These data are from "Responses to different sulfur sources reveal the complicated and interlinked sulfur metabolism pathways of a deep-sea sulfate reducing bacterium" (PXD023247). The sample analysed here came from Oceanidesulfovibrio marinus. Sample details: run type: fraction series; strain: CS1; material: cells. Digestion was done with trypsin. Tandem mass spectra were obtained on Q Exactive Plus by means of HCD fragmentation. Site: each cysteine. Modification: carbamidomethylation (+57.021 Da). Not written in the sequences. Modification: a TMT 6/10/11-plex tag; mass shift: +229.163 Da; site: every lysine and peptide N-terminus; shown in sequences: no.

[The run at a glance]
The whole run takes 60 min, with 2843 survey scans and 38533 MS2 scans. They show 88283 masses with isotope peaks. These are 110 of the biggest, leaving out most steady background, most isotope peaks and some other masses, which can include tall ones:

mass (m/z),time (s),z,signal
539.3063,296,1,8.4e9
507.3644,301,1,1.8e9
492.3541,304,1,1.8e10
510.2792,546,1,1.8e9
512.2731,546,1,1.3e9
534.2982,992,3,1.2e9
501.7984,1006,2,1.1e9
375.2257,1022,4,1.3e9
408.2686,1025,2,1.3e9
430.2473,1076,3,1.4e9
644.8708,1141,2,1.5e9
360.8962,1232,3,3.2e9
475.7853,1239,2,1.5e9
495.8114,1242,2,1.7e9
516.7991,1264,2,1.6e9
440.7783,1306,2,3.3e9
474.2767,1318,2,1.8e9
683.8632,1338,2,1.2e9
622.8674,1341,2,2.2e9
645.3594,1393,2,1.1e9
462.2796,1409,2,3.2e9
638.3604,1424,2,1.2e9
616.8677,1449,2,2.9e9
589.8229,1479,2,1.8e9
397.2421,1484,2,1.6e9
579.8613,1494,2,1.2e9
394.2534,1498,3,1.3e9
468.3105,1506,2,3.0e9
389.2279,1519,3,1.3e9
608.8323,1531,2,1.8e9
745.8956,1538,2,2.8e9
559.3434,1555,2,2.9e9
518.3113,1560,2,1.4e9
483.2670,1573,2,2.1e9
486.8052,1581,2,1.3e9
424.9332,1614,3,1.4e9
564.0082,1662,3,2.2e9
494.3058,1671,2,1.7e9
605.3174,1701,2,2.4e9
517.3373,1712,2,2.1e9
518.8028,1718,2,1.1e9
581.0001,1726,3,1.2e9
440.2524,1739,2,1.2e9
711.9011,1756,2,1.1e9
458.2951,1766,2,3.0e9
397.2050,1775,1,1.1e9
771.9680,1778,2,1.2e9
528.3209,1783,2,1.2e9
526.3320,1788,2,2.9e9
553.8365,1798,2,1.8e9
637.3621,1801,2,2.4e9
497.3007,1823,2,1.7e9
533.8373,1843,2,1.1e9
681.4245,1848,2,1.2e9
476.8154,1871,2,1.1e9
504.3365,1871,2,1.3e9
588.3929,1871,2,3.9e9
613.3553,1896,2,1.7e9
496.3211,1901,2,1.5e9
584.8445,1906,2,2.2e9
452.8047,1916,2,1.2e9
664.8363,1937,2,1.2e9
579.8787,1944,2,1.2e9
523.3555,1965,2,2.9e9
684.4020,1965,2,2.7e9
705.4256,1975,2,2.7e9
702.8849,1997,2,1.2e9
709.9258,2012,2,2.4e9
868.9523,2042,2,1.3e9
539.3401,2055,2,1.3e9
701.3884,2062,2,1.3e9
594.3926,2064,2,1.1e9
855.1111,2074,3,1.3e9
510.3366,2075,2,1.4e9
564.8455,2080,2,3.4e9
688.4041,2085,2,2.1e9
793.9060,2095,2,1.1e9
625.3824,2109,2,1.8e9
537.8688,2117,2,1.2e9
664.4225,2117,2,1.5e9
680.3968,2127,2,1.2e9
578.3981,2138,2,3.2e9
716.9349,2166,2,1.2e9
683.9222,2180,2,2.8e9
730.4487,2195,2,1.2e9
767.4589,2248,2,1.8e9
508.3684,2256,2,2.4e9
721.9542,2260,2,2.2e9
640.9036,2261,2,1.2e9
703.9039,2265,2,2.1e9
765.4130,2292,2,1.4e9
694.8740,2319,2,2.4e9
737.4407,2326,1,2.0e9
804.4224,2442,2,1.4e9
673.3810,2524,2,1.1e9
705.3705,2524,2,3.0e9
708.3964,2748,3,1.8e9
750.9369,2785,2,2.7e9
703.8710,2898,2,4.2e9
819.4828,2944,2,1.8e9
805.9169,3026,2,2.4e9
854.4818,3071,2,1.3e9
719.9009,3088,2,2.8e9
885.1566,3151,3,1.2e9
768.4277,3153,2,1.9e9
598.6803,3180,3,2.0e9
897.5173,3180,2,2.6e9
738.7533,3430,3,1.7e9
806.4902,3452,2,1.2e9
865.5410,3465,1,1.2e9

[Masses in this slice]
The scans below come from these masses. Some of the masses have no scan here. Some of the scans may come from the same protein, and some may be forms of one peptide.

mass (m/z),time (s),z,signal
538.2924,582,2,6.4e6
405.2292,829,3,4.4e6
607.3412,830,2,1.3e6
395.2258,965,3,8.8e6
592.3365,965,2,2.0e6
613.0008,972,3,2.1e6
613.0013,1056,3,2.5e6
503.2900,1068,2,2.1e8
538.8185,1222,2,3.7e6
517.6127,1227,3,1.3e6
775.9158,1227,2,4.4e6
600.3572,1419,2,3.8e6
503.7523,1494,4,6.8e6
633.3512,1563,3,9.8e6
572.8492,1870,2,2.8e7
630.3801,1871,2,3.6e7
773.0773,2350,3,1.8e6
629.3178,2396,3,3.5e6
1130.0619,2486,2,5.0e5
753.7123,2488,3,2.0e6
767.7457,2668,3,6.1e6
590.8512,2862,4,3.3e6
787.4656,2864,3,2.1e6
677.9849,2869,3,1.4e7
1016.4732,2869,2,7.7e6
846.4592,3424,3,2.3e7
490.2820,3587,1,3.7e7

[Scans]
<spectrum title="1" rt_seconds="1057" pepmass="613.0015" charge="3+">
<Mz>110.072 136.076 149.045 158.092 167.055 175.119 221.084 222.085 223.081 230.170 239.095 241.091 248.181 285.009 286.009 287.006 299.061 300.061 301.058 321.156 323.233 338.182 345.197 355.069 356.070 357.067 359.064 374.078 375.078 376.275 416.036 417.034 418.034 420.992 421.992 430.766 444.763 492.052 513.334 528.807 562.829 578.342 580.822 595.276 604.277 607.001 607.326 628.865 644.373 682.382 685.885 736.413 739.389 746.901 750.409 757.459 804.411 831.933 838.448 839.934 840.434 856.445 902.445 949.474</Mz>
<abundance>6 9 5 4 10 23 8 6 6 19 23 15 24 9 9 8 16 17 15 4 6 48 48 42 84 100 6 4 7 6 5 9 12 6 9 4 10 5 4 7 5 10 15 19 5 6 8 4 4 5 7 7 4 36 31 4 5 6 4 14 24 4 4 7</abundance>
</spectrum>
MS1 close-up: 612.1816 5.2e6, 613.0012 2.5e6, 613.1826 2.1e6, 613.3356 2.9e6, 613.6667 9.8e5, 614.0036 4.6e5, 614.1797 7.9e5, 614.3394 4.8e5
Potential peptides: {"N(+0.98)EGKPAVTNEYR": "99%"}
Fragment annotation:
* 136.076 = imm Y
* 158.092 = y_1-NH3
* 175.119 = y_1
* 230.170 = cleaved tag
* 321.156 = y_2-NH3
* 338.182 = y_2
* 345.197 = b_1
* 444.763 = b_4^2
* 528.807 = b_6^2
* 578.342 = b_7^2
* 607.001 = parent-H2O^3
* 607.326 = parent-NH3^3
* 628.865 = b_8^2
* 682.382 = y_10^2
* 685.885 = b_9^2
* 746.901 = y_11^2
* 750.409 = b_10^2
* 831.933 = b_11^2
* 949.474 = y_8

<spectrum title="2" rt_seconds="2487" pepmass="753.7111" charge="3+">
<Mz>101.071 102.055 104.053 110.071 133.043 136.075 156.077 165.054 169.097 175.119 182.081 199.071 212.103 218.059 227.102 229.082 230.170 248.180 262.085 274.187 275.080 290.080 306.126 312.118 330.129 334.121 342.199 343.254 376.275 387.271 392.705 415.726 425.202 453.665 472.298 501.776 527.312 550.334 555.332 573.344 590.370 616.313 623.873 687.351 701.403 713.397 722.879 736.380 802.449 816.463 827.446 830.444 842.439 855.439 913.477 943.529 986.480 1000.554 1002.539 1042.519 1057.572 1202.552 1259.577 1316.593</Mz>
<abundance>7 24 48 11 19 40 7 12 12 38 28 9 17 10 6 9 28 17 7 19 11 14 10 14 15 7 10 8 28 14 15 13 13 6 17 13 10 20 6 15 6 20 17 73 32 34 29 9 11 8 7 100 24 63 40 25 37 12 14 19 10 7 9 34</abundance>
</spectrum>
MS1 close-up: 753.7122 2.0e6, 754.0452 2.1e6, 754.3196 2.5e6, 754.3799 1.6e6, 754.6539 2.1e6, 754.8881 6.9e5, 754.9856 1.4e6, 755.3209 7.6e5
Potential peptides: {"IETQEIGGCEAEYYIVR": "99%"}
Fragment annotation:
* 101.071 = imm Q
* 102.055 = imm E
* 133.043 = imm C(cam)
* 136.075 = imm Y
* 175.119 = y_1
* 218.059 = internal GC
* 230.170 = cleaved tag
* 262.085 = internal CE-CO
* 274.187 = y_2
* 275.080 = internal GGC
* 290.080 = internal CE
* 312.118 = internal EAE-H2O
* 330.129 = internal EAE
* 343.254 = b_1
* 387.271 = y_3
* 472.298 = b_2
* 550.334 = y_4
* 555.332 = b_3-H2O
* 573.344 = b_3
* 701.403 = b_4
* 713.397 = y_5
* 802.449 = a_5
* 830.444 = b_5
* 842.439 = y_6
* 913.477 = y_7
* 943.529 = b_6
* 1000.554 = b_7
* 1042.519 = y_8
* 1057.572 = b_8
* 1202.552 = y_9
* 1259.577 = y_10
* 1316.593 = y_11

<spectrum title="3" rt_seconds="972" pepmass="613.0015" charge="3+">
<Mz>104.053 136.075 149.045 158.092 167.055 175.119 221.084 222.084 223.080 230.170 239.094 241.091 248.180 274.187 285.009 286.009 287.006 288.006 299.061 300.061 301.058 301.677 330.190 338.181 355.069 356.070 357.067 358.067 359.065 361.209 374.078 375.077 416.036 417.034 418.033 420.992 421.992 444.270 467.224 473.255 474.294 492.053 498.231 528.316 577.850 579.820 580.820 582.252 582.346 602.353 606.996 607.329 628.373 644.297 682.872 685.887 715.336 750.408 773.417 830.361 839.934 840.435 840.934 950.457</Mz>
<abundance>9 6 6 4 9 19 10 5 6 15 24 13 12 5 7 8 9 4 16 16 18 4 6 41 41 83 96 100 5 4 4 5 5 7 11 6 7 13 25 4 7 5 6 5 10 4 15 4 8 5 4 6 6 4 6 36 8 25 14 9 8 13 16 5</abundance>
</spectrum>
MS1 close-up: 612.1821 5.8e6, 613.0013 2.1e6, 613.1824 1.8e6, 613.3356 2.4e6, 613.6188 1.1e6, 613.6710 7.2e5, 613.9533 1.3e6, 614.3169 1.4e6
Same precursor as scan 1. A modification may sit on another residue here, which would move the fragments between the two sites. Shared peaks include scan 1's b_9^2, b_10^2, y_1 and y_2.
Potential peptides: {"NEGKPAVTN(+0.98)EYR": "99%"}
Fragment annotation:
* 136.075 = imm Y
* 158.092 = y_1-NH3
* 175.119 = y_1
* 230.170 = cleaved tag
* 338.181 = y_2
* 444.270 = b_4^2
* 467.224 = y_3
* 473.255 = b_2
* 528.316 = b_6^2
* 577.850 = b_7^2
* 582.252 = y_4
* 606.996 = parent-H2O^3
* 607.329 = parent-NH3^3
* 628.373 = b_8^2
* 682.872 = y_10^2
* 685.887 = b_9^2
* 750.408 = b_10^2
* 950.457 = y_8

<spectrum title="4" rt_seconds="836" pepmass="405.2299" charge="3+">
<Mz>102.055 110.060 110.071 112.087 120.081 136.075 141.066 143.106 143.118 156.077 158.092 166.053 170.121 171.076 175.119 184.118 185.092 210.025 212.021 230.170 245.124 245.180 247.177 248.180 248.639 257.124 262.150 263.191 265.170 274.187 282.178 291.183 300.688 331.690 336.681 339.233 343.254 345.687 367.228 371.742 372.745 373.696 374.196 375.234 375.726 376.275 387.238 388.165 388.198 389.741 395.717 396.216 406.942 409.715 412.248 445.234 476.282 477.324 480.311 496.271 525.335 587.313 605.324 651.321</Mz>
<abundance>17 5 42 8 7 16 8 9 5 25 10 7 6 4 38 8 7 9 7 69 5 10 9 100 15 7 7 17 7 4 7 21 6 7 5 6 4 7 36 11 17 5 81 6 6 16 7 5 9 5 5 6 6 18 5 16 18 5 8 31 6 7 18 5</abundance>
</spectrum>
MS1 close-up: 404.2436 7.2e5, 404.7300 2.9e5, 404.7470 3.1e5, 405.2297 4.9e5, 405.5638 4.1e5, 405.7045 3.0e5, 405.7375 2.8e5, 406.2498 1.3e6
Potential peptides: {"HEIETLSR": "99%"}
Fragment annotation:
* 102.055 = imm E
* 110.071 = imm H
* 112.087 = imm R-NH3
* 158.092 = y_1-NH3
* 175.119 = y_1
* 184.118 = b_1^2
* 230.170 = cleaved tag
* 245.124 = y_2-NH3
* 248.639 = b_2^2
* 262.150 = y_2
* 339.233 = a_1
* 367.228 = b_1
* 375.234 = y_3
* 476.282 = y_4
* 496.271 = b_2
* 587.313 = y_5-H2O
* 605.324 = y_5

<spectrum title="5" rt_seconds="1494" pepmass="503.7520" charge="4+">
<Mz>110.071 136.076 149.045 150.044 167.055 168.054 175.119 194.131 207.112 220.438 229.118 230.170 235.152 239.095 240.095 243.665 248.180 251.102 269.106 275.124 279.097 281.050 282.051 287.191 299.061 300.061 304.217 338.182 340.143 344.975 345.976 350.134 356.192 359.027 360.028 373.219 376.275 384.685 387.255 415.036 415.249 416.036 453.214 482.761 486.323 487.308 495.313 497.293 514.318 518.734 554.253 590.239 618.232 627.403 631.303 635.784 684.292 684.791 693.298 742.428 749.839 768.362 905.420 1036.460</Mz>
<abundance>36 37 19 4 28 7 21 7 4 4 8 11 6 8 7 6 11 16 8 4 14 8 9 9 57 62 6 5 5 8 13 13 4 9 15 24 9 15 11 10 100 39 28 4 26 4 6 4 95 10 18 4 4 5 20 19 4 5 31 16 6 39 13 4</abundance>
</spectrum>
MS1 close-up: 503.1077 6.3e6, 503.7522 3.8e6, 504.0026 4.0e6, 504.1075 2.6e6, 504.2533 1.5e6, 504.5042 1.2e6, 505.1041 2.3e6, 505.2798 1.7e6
Potential peptides: {"GQVLDYAMHHEEPTR": "99%"}
Fragment annotation:
* 110.071 = imm H
* 136.076 = imm Y
* 175.119 = y_1
* 229.118 = internal LD
* 230.170 = cleaved tag
* 251.102 = internal DY-CO
* 269.106 = internal MH
* 275.124 = internal HH
* 279.097 = internal DY
* 287.191 = b_1
* 340.143 = internal AMH
* 350.134 = internal DYA
* 356.192 = y_3-NH3
* 373.219 = y_3
* 384.685 = y_6^2
* 387.255 = a_2
* 415.249 = b_2
* 453.214 = y_7^2
* 486.323 = a_3
* 497.293 = b_3-NH3
* 514.318 = b_3
* 518.734 = y_8^2
* 554.253 = y_9^2
* 627.403 = b_4
* 631.303 = y_5
* 635.784 = y_10^2
* 684.292 = y_11-H2O^2
* 684.791 = y_11-NH3^2
* 693.298 = y_11^2
* 742.428 = b_5
* 749.839 = y_12^2
* 768.362 = y_6
* 905.420 = y_7
* 1036.460 = y_8

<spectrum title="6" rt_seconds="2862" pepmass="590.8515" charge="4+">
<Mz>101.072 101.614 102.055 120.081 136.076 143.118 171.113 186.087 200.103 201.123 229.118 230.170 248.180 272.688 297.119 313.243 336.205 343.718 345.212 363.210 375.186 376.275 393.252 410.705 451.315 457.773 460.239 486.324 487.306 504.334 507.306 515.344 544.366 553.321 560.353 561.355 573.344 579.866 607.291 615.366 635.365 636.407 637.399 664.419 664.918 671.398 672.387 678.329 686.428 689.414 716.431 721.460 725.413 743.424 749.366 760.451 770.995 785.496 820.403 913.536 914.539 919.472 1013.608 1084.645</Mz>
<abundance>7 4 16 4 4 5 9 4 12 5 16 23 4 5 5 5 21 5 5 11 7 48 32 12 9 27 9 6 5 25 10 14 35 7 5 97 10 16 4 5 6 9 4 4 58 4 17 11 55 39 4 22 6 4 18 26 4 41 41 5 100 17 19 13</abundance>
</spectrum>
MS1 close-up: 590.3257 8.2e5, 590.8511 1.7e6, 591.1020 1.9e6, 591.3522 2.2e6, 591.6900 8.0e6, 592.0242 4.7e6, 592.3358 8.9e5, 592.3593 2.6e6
Potential peptides: {"DFDAAAVLGLEQKPAK": "99%"}
Fragment annotation:
* 101.072 = imm Q
* 102.055 = imm E
* 120.081 = imm F
* 230.170 = cleaved tag
* 272.688 = y_3^2
* 376.275 = y_1
* 451.315 = y_4^2
* 515.344 = y_5^2
* 544.366 = y_3
* 579.866 = y_6^2
* 607.291 = b_3
* 615.366 = internal EQK
* 636.407 = y_7^2
* 664.918 = y_8^2
* 678.329 = b_4
* 721.460 = y_9^2
* 749.366 = b_5
* 770.995 = y_10^2
* 820.403 = b_6
* 919.472 = b_7

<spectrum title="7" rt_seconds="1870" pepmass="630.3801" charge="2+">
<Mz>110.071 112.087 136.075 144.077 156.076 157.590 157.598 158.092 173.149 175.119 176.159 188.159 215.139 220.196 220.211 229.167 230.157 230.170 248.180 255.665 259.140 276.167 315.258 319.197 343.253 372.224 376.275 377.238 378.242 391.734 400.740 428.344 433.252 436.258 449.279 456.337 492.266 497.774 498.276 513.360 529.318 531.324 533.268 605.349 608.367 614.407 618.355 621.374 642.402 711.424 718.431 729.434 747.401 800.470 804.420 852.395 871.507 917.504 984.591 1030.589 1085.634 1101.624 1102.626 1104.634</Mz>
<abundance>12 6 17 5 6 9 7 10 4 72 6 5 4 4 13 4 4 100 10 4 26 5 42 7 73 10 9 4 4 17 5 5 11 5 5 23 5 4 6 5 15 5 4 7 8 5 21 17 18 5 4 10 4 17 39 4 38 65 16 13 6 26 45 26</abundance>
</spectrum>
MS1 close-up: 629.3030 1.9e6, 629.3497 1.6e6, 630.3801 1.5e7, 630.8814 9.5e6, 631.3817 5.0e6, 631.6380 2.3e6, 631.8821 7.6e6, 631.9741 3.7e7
Potential peptides: {"IIGESAALTR": "99%"}
Fragment annotation:
* 112.087 = imm R-NH3
* 158.092 = y_1-NH3
* 175.119 = y_1
* 215.139 = internal LT
* 230.170 = cleaved tag
* 259.140 = y_2-NH3
* 276.167 = y_2
* 315.258 = a_1
* 343.253 = b_1
* 372.224 = y_3-NH3
* 428.344 = a_2
* 456.337 = b_2
* 513.360 = b_3
* 531.324 = y_5
* 614.407 = a_4
* 618.355 = y_6
* 621.374 = parent-H2O^2
* 642.402 = b_4
* 711.424 = b_5-H2O
* 729.434 = b_5
* 747.401 = y_7
* 800.470 = b_6
* 804.420 = y_8
* 871.507 = b_7
* 917.504 = y_9
* 984.591 = b_8
* 1085.634 = b_9

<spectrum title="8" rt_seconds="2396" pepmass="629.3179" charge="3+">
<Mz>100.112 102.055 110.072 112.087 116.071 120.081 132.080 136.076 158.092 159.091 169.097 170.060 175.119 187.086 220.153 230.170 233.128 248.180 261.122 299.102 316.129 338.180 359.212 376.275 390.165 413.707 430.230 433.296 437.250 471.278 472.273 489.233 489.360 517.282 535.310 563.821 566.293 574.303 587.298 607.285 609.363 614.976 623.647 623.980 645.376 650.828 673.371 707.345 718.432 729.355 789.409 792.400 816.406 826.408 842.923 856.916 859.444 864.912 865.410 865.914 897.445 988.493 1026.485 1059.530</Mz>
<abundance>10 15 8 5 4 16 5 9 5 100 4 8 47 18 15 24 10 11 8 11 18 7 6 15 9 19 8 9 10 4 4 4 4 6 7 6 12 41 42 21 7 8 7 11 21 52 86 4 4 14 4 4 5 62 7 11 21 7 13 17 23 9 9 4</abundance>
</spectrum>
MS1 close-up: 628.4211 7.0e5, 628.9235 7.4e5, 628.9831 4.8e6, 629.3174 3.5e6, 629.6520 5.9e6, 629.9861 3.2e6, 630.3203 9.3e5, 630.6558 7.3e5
Potential peptides: no reliable match

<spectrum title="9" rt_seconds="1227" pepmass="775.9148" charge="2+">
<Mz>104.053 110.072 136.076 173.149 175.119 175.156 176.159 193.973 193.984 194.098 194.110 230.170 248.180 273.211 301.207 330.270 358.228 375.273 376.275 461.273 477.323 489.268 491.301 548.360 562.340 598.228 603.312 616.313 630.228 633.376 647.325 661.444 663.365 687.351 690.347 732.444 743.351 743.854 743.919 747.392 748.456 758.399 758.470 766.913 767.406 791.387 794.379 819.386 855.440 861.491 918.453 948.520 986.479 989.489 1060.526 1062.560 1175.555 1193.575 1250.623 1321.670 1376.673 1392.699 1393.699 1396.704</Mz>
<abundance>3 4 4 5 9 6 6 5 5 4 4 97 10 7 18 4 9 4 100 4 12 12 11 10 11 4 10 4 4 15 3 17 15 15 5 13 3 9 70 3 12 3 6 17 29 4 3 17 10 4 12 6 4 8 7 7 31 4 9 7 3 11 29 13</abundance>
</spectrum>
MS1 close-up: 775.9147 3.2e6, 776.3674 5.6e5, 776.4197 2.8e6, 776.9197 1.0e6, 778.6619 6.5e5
Potential peptides: {"AGMNSEVAADK": "99%"}
Fragment annotation:
* 104.053 = imm M
* 230.170 = cleaved tag
* 273.211 = a_1
* 301.207 = b_1
* 358.228 = b_2
* 376.275 = y_1
* 461.273 = a_3
* 489.268 = b_3
* 491.301 = y_2
* 562.340 = y_3
* 603.312 = b_4
* 633.376 = y_4
* 690.347 = b_5
* 732.444 = y_5
* 766.913 = parent-H2O^2
* 767.406 = parent-NH3^2
* 791.387 = a_6
* 819.386 = b_6
* 861.491 = y_6
* 918.453 = b_7
* 948.520 = y_7
* 989.489 = b_8
* 1060.526 = b_9
* 1062.560 = y_8
* 1175.555 = b_10
* 1250.623 = y_10

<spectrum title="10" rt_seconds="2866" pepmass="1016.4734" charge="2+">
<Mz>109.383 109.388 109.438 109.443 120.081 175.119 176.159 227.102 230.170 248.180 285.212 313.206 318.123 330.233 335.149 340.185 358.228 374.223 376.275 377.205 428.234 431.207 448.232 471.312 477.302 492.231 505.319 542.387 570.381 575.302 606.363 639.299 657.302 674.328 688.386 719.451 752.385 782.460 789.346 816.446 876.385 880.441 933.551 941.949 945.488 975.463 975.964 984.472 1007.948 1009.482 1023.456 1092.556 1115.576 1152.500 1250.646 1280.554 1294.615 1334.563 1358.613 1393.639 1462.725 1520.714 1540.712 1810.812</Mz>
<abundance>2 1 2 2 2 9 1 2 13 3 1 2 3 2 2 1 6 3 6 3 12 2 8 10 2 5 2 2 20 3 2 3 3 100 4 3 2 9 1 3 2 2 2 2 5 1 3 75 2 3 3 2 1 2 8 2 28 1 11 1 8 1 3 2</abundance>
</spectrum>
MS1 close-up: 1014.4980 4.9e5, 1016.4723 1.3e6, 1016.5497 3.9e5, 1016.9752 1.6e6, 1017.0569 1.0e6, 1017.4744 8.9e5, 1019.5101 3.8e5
Potential peptides: {"M(+15.99)DFLQEFSDPELCR": "99%"}
Fragment annotation:
* 120.081 = imm F
* 175.119 = y_1
* 227.102 = internal PE
* 230.170 = cleaved tag
* 318.123 = y_2-NH3
* 335.149 = y_2
* 340.185 = internal PEL
* 377.205 = b_1
* 428.234 = b_2-CH4SO
* 431.207 = y_3-NH3
* 448.232 = y_3
* 492.231 = b_2
* 575.302 = b_3-CH4SO
* 639.299 = b_3
* 657.302 = y_5-NH3
* 674.328 = y_5
* 688.386 = b_4-CH4SO
* 752.385 = b_4
* 816.446 = b_5-CH4SO
* 876.385 = y_7
* 880.441 = b_5
* 945.488 = b_6-CH4SO
* 984.472 = parent-CH4SO^2
* 1007.948 = parent-NH3^2
* 1009.482 = b_6
* 1023.456 = y_8
* 1092.556 = b_7-CH4SO
* 1152.500 = y_9
* 1280.554 = y_10
* 1294.615 = b_9-CH4SO
* 1358.613 = b_9
* 1393.639 = y_11
* 1520.714 = b_11-CH4SO
* 1540.712 = y_12

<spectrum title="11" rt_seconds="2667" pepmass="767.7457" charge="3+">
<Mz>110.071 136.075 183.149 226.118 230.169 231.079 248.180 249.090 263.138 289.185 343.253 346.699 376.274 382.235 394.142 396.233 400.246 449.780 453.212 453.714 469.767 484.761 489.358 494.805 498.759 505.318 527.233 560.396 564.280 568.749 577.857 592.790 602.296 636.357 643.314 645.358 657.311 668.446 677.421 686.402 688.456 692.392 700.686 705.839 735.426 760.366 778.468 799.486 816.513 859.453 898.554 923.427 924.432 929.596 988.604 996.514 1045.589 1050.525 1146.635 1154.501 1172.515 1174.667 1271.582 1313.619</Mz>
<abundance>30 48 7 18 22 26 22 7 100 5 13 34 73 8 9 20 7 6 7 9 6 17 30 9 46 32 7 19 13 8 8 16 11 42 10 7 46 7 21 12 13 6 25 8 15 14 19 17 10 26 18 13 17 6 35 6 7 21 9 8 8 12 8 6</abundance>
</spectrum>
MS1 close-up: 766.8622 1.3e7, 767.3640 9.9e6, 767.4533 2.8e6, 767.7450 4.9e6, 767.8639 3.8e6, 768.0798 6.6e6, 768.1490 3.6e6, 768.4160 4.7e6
Potential peptides: {"MGVQVDHMGEPLTGMIK": "99%"}
Fragment annotation:
* 110.071 = imm H
* 230.169 = cleaved tag
* 376.274 = y_1
* 489.358 = y_2
* 494.805 = y_7^2
* 498.759 = b_7^2
* 564.280 = b_8^2
* 592.790 = b_9^2
* 645.358 = b_4
* 657.311 = b_10^2
* 677.421 = y_4
* 705.839 = b_11^2
* 778.468 = y_5
* 859.453 = b_6
* 988.604 = y_7
* 996.514 = b_7
* 1174.667 = y_9
* 1313.619 = b_10
Probably co-isolated: LSQQLVM(+15.99)TPQLQQAIK, 3+, precursor 767.45. Ions: y_3 560.396, b_4 686.402, y_4 688.456, b_5 799.486, y_5 816.513, b_6 898.554, y_6 929.596, b_7 1045.589, b_8 1146.635

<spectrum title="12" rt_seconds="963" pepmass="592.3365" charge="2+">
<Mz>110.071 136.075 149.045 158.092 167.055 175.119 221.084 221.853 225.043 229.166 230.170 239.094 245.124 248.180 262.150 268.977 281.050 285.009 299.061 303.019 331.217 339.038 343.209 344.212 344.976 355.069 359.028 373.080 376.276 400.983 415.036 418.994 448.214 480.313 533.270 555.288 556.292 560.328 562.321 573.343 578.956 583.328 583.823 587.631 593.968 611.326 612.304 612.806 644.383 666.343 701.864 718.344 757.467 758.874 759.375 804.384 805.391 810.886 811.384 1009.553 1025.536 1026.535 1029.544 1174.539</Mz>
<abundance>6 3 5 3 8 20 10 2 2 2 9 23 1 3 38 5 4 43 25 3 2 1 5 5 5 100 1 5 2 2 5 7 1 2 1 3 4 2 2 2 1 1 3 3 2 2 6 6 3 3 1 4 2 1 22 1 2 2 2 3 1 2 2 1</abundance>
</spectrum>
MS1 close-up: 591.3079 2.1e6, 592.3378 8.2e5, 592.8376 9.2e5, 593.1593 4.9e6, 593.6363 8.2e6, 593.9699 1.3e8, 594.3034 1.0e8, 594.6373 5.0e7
Potential peptides: {"TLEAIHDR": "55%", "something unlisted": "45%"}
Fragment annotation:
* 110.071 = imm H
* 158.092 = y_1-NH3
* 175.119 = y_1
* 230.170 = cleaved tag
* 331.217 = b_1
* 573.343 = b_3
* 583.328 = parent-H2O^2
* 583.823 = parent-NH3^2
* 611.326 = y_5
* 644.383 = b_4
* 757.467 = b_5
* 1009.553 = b_7

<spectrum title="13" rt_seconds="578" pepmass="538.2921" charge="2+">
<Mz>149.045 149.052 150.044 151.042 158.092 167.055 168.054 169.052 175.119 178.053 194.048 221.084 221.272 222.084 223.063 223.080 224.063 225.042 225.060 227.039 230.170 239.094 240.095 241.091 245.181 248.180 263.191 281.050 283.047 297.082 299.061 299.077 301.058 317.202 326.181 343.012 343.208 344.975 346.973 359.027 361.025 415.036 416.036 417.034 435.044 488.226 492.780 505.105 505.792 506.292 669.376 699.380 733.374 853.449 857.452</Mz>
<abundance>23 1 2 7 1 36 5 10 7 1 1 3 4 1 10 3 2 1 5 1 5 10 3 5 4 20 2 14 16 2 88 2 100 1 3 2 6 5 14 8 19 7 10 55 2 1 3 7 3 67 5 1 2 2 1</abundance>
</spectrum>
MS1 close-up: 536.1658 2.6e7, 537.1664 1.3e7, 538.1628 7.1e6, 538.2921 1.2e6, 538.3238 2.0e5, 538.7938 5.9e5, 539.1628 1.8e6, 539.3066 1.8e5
Potential peptides: {"M(+15.99)AGVEPAR": "90%"}
Fragment annotation:
* 158.092 = y_1-NH3
* 175.119 = y_1
* 230.170 = cleaved tag
* 326.181 = y_3-NH3
* 343.208 = y_3
* 506.292 = parent-CH4SO^2
* 669.376 = b_5-CH4SO
* 699.380 = y_7
* 733.374 = b_5

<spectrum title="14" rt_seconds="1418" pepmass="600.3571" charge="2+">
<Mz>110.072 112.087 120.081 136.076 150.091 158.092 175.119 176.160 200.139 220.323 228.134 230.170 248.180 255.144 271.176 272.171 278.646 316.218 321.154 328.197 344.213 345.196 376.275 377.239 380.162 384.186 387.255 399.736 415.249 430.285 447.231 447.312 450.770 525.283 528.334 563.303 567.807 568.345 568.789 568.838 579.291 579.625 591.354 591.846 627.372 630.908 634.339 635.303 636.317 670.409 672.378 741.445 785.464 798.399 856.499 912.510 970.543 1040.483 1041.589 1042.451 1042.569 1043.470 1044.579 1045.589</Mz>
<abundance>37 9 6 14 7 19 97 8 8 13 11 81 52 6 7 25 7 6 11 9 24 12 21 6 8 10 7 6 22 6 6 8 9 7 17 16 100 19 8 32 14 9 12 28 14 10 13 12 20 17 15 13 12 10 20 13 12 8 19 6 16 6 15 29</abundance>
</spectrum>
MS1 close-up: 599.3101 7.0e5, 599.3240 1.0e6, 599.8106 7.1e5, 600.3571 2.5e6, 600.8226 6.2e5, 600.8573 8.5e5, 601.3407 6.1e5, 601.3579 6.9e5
Potential peptides: {"NALAAAGGGLR": "99%"}
Fragment annotation:
* 112.087 = imm R-NH3
* 158.092 = y_1-NH3
* 175.119 = y_1
* 228.134 = internal GGL
* 230.170 = cleaved tag
* 271.176 = y_2-NH3
* 316.218 = a_1
* 328.197 = y_3-NH3
* 344.213 = b_1
* 387.255 = a_2
* 415.249 = b_2
* 528.334 = b_3
* 591.354 = parent-H2O^2
* 591.846 = parent-NH3^2
* 670.409 = b_5
* 672.378 = y_8
* 741.445 = b_6
* 785.464 = y_9
* 856.499 = y_10
* 912.510 = b_9

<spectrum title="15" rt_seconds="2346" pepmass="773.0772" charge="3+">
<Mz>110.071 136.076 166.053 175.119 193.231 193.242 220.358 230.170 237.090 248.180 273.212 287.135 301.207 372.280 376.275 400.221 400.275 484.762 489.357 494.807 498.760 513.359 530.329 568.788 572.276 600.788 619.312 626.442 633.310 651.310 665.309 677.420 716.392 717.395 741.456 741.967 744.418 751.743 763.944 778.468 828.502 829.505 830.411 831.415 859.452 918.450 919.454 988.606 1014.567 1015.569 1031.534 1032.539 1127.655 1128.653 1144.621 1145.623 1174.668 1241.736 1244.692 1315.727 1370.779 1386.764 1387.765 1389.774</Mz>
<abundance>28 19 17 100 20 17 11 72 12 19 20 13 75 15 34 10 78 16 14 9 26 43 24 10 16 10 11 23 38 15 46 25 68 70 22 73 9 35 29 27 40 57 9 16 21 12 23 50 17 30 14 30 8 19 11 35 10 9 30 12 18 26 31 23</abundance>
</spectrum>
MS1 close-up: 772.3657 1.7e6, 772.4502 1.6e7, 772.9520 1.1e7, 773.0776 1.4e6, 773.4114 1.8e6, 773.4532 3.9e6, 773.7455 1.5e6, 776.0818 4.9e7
Against scan 11, the neutral mass is about 15.99 Da heavier. The peaks in common include that scan's b_7^2, y_1, y_2, y_4, y_5, y_7, y_7^2 and y_9. Moved by the same mass, divided by the ion's charge: that scan's b_8^2 to 572.276, b_9^2 to 600.788, b_10^2 to 665.309.
Potential peptides: {"MGVQVDHM(+15.99)GEPLTGMIK": "99%"}
Fragment annotation:
* 110.071 = imm H
* 230.170 = cleaved tag
* 376.275 = y_1
* 400.221 = b_2-H2O
* 489.357 = y_2
* 494.807 = y_7^2
* 498.760 = b_7^2
* 572.276 = b_8^2
* 600.788 = b_9^2
* 665.309 = b_10^2
* 677.420 = y_4
* 751.743 = parent-CH4SO^3
* 778.468 = y_5
* 859.452 = b_6
* 988.606 = y_7
* 1174.668 = y_9
Probably co-isolated: AVILSDGEIIER, 2+, precursor 772.45. Ions: y_1 175.119, b_2 400.275, b_3 513.359, y_4 530.329, b_4 626.442, y_6 716.392, b_6 828.502, y_7 831.415, y_8 918.450, b_8 1014.567, y_9 1031.534, b_9 1127.655, y_10 1144.621

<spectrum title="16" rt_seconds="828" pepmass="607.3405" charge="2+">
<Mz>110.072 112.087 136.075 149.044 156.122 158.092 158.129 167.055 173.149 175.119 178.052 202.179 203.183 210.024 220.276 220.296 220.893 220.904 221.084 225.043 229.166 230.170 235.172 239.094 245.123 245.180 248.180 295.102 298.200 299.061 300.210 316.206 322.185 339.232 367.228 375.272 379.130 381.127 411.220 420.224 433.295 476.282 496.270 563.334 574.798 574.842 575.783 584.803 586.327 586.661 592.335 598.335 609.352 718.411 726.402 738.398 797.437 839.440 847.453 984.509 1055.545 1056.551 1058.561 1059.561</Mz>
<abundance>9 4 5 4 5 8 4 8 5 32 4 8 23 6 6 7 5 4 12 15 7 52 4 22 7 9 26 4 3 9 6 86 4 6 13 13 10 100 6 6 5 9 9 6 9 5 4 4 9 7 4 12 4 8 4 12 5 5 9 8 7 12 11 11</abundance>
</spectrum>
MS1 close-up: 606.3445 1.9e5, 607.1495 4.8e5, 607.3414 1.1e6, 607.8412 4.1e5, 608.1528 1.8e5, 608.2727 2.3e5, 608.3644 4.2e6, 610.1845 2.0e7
Same neutral mass as scan 4, at another charge and at about the same time. Recurring here: that scan's b_1, b_2, y_1 and y_4.
Potential peptides: {"HEIETLSR": "99%"}
Fragment annotation:
* 110.072 = imm H
* 112.087 = imm R-NH3
* 158.092 = y_1-NH3
* 175.119 = y_1
* 230.170 = cleaved tag
* 245.123 = y_2-NH3
* 339.232 = a_1
* 367.228 = b_1
* 411.220 = b_5-H2O^2
* 420.224 = b_5^2
* 476.282 = y_4
* 496.270 = b_2
* 598.335 = parent-H2O^2
* 609.352 = b_3
* 718.411 = y_6
* 738.398 = b_4
* 839.440 = b_5
* 847.453 = y_7

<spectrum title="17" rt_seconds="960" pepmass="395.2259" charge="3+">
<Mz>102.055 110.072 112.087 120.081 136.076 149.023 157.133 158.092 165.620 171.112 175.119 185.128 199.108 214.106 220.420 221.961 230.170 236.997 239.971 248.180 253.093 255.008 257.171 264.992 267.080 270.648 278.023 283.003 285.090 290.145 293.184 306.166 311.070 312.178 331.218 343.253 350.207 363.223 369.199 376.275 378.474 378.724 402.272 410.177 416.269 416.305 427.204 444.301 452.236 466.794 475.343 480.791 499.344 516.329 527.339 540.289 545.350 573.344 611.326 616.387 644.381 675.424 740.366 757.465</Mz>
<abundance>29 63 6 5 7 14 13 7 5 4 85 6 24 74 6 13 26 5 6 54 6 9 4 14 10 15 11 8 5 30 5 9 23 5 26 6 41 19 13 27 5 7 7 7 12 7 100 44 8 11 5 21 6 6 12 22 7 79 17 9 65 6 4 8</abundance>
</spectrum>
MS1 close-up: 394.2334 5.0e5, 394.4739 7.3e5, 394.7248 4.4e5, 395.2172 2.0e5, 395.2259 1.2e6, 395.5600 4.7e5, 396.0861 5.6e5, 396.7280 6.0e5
Potential peptides: {"TLEAIHDR": "99%"}
Fragment annotation:
* 102.055 = imm E
* 110.072 = imm H
* 112.087 = imm R-NH3
* 157.133 = internal AI-CO
* 158.092 = y_1-NH3
* 175.119 = y_1
* 185.128 = internal AI
* 214.106 = y_3^2
* 230.170 = cleaved tag
* 253.093 = internal HD
* 270.648 = y_4^2
* 290.145 = y_2
* 306.166 = y_5^2
* 331.218 = b_1
* 410.177 = y_3-NH3
* 416.305 = a_2
* 427.204 = y_3
* 444.301 = b_2
* 540.289 = y_4
* 545.350 = a_3
* 573.344 = b_3
* 611.326 = y_5
* 616.387 = a_4
* 644.381 = b_4
* 740.366 = y_6
* 757.465 = b_5

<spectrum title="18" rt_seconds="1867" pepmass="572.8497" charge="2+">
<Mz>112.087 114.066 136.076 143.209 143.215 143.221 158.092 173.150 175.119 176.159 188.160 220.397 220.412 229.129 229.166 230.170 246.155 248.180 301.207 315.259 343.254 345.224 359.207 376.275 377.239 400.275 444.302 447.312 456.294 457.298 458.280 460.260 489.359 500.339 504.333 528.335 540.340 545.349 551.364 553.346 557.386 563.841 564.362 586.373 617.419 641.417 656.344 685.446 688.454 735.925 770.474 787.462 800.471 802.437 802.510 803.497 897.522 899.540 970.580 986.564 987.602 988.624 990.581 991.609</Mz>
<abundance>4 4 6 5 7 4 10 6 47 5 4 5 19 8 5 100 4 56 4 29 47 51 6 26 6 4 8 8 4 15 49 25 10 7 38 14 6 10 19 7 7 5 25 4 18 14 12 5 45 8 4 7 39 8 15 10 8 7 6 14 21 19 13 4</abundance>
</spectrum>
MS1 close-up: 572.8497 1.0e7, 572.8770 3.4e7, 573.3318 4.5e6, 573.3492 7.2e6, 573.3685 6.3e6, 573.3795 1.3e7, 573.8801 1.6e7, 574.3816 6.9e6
Potential peptides: {"LTIQDVAR": "99%"}
Fragment annotation:
* 112.087 = imm R-NH3
* 158.092 = y_1-NH3
* 175.119 = y_1
* 229.129 = y_2-NH3
* 230.170 = cleaved tag
* 246.155 = y_2
* 315.259 = a_1
* 343.254 = b_1
* 345.224 = y_3
* 444.302 = b_2
* 557.386 = b_3
* 563.841 = parent-H2O^2
* 685.446 = b_4
* 800.471 = b_5
* 802.437 = y_7
* 899.540 = b_6
* 970.580 = b_7
Probably co-isolated: LNALGAK, 2+, precursor 572.88. Ions: y_1 376.275, y_2 447.312, b_2 457.298, y_3 504.333, b_3 528.335, y_4 617.419, b_4 641.417, y_5 688.454

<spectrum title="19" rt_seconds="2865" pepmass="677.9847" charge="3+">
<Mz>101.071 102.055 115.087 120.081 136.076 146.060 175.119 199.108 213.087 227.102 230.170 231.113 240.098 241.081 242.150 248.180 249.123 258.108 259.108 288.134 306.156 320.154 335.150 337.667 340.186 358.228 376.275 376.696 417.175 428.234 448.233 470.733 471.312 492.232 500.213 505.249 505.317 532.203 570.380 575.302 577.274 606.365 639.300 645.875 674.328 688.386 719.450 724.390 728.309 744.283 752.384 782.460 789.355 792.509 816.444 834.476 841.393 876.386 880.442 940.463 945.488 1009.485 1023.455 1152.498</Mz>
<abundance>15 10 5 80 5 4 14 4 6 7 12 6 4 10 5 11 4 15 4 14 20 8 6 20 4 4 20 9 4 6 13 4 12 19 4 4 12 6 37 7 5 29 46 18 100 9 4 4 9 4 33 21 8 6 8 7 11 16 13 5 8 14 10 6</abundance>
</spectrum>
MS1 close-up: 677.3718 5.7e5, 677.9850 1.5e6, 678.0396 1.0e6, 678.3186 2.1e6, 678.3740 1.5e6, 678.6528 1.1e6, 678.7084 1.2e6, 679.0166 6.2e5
Same neutral mass as scan 10, in a different charge state and at about the same time. Shared peaks include scan 10's b_6, y_1, y_2, y_3, y_5, y_7, y_8 and y_9.
Potential peptides: {"M(+15.99)DFLQEFSDPELCR": "99%"}
Fragment annotation:
* 101.071 = imm Q
* 102.055 = imm E
* 120.081 = imm F
* 175.119 = y_1
* 199.108 = internal PE-CO
* 213.087 = internal DP
* 227.102 = internal PE
* 230.170 = cleaved tag
* 240.098 = internal QE-H2O
* 242.150 = internal LQ
* 258.108 = internal QE
* 335.150 = y_2
* 337.667 = y_5^2
* 340.186 = internal PEL
* 428.234 = b_2-CH4SO
* 448.233 = y_3
* 492.232 = b_2
* 500.213 = internal PELC
* 575.302 = b_3-CH4SO
* 577.274 = y_4
* 639.300 = b_3
* 674.328 = y_5
* 688.386 = b_4-CH4SO
* 724.390 = a_4
* 752.384 = b_4
* 789.355 = y_6
* 816.444 = b_5-CH4SO
* 876.386 = y_7
* 880.442 = b_5
* 945.488 = b_6-CH4SO
* 1009.485 = b_6
* 1023.455 = y_8
* 1152.498 = y_9

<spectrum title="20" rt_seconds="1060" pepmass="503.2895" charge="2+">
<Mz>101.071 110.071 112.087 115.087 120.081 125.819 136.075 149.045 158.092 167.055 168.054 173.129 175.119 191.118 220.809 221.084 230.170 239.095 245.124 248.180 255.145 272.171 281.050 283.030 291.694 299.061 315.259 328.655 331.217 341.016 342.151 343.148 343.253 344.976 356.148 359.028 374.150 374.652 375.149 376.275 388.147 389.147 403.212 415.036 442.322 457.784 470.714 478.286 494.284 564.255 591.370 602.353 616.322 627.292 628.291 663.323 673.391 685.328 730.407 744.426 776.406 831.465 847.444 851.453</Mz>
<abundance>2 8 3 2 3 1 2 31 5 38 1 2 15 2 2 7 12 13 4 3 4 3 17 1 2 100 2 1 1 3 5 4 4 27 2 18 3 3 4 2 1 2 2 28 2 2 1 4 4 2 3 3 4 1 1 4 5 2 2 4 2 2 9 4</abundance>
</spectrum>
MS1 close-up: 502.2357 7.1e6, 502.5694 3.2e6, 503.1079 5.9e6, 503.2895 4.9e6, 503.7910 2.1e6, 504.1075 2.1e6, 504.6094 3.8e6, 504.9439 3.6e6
Potential peptides: {"LVCAASR": "90%"}
Fragment annotation:
* 112.087 = imm R-NH3
* 158.092 = y_1-NH3
* 175.119 = y_1
* 230.170 = cleaved tag
* 245.124 = y_2-NH3
* 315.259 = a_1
* 343.253 = b_1
* 442.322 = b_2
* 494.284 = parent-H2O^2
* 564.255 = y_5
* 602.353 = b_3
* 663.323 = y_6
* 673.391 = b_4
* 744.426 = b_5
* 831.465 = b_6

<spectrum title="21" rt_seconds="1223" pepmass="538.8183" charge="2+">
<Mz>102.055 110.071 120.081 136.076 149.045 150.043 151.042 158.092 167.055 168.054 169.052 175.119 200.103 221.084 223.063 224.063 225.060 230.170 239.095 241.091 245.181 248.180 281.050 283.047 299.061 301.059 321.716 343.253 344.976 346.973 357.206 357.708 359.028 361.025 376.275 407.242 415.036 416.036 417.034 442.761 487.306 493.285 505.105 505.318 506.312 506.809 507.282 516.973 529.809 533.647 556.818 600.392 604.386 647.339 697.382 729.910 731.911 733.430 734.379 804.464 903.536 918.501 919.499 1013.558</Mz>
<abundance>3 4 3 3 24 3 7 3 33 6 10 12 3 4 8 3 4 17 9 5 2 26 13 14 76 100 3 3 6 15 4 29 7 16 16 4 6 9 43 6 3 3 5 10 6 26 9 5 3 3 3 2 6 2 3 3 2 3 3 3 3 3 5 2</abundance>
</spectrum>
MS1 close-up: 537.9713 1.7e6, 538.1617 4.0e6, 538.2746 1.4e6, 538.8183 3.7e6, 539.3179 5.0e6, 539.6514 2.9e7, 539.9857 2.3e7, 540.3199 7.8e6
Potential peptides: {"LSGLSQSR": "75%", "something unlisted": "25%"}
Fragment annotation:
* 158.092 = y_1-NH3
* 175.119 = y_1
* 230.170 = cleaved tag
* 343.253 = b_1
* 487.306 = b_3
* 529.809 = parent-H2O^2
* 600.392 = b_4
* 734.379 = y_7

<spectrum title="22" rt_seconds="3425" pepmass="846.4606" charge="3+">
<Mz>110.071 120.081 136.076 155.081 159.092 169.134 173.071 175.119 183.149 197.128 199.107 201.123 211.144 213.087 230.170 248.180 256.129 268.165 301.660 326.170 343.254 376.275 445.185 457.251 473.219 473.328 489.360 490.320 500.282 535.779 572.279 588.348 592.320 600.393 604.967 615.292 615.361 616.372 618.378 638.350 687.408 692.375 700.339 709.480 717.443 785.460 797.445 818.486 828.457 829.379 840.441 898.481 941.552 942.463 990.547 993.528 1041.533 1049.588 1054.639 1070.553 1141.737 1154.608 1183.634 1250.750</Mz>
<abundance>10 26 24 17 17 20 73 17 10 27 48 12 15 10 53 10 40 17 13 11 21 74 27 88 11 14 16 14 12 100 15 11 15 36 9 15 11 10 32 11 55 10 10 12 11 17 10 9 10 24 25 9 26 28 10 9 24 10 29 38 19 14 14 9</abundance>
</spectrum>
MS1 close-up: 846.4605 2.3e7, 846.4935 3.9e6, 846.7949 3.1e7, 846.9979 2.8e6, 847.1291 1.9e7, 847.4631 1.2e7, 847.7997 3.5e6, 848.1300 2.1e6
Potential peptides: {"ICLAPDNGLLSLVLEQDPNAR": "99%"}
Fragment annotation:
* 175.119 = y_1
* 230.170 = cleaved tag
* 343.254 = b_1
* 457.251 = y_4
* 572.279 = y_5
* 616.372 = b_3
* 687.408 = b_4
* 700.339 = y_6
* 829.379 = y_7
* 942.463 = y_8
* 1041.533 = y_9
* 1070.553 = b_8
* 1154.608 = y_10
* 1183.634 = b_9

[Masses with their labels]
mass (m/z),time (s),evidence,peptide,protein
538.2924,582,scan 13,M(+15.99)AGVEPAR,SagB/ThcOx family dehydrogenase (A0ABX6NFL2)
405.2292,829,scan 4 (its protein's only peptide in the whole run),HEIETLSR,xseB (rests on one peptide)
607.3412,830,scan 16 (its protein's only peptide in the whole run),HEIETLSR,xseB (rests on one peptide)
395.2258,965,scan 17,TLEAIHDR,SagB/ThcOx family dehydrogenase (A0ABX6NFL2)
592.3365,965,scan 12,TLEAIHDR (uncertain),"SagB/ThcOx family dehydrogenase (A0ABX6NFL2), if the peptide is right"
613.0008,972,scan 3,NEGKPAVTN(+0.98)EYR,hypD
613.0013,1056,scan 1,N(+0.98)EGKPAVTNEYR,hypD
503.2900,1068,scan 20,LVCAASR,SAM-dependent chlorinase/fluorinase (A0ABX6NKE0)
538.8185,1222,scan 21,LSGLSQSR (uncertain),"Sigma-54-dependent Fis family transcriptional regulator (A0A6P1ZJ91), if the peptide is right"
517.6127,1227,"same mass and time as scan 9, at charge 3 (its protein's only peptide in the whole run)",AGMNSEVAADK,ABC transporter ATP-binding protein (A0A6P1ZKI8) (rests on one peptide)
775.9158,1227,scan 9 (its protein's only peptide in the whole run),AGMNSEVAADK,ABC transporter ATP-binding protein (A0A6P1ZKI8) (rests on one peptide)
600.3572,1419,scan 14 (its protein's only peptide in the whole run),NALAAAGGGLR,STAS domain-containing protein (A0A6P1ZQI3) (rests on one peptide)
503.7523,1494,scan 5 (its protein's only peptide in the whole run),GQVLDYAMHHEEPTR,amrB (rests on one peptide)
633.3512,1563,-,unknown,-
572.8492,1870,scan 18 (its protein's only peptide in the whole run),LTIQDVAR,LacI family transcriptional regulator (A0A6P1ZLQ6) (rests on one peptide)
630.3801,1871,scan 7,IIGESAALTR,Sigma-54-dependent Fis family transcriptional regulator (A0A6P1ZJ91)
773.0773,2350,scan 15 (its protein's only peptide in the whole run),MGVQVDHM(+15.99)GEPLTGMIK,DsrE family protein (A0A6P1ZGF1) (rests on one peptide)
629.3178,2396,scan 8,unknown,-
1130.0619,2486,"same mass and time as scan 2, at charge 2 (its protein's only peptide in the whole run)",IETQEIGGCEAEYYIVR,CarD family transcriptional regulator (A0ABX6NCC9) (rests on one peptide)
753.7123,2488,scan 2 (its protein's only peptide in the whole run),IETQEIGGCEAEYYIVR,CarD family transcriptional regulator (A0ABX6NCC9) (rests on one peptide)
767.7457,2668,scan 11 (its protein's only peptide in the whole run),MGVQVDHMGEPLTGMIK,DsrE family protein (A0A6P1ZGF1) (rests on one peptide)
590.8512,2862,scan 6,DFDAAAVLGLEQKPAK,hypD
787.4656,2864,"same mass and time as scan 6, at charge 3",DFDAAAVLGLEQKPAK,hypD
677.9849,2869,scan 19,M(+15.99)DFLQEFSDPELCR,hypD
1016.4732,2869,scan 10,M(+15.99)DFLQEFSDPELCR,hypD
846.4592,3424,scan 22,ICLAPDNGLLSLVLEQDPNAR,SAM-dependent chlorinase/fluorinase (A0ABX6NKE0)
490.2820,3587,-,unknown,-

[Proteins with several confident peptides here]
- Scans 1, 3, 6, 10 and 19: 3 peptides of Hydrogenase formation protein HypD (hypD, A0ABX6NJH6). These scans cover residues 1-14, 238-249 and 294-309 of its 363 residues.
- Scans 13 and 17: 2 peptides of SagB/ThcOx family dehydrogenase (E8L03_10665, A0ABX6NFL2). These scans cover residues 111-118 and 146-153 of its 214 residues. Scan 12 may belong here too.
- Scans 20 and 22: 2 peptides of SAM-dependent chlorinase/fluorinase (E8L03_14640, A0ABX6NKE0). These scans cover residues 79-85 and 88-108 of its 286 residues.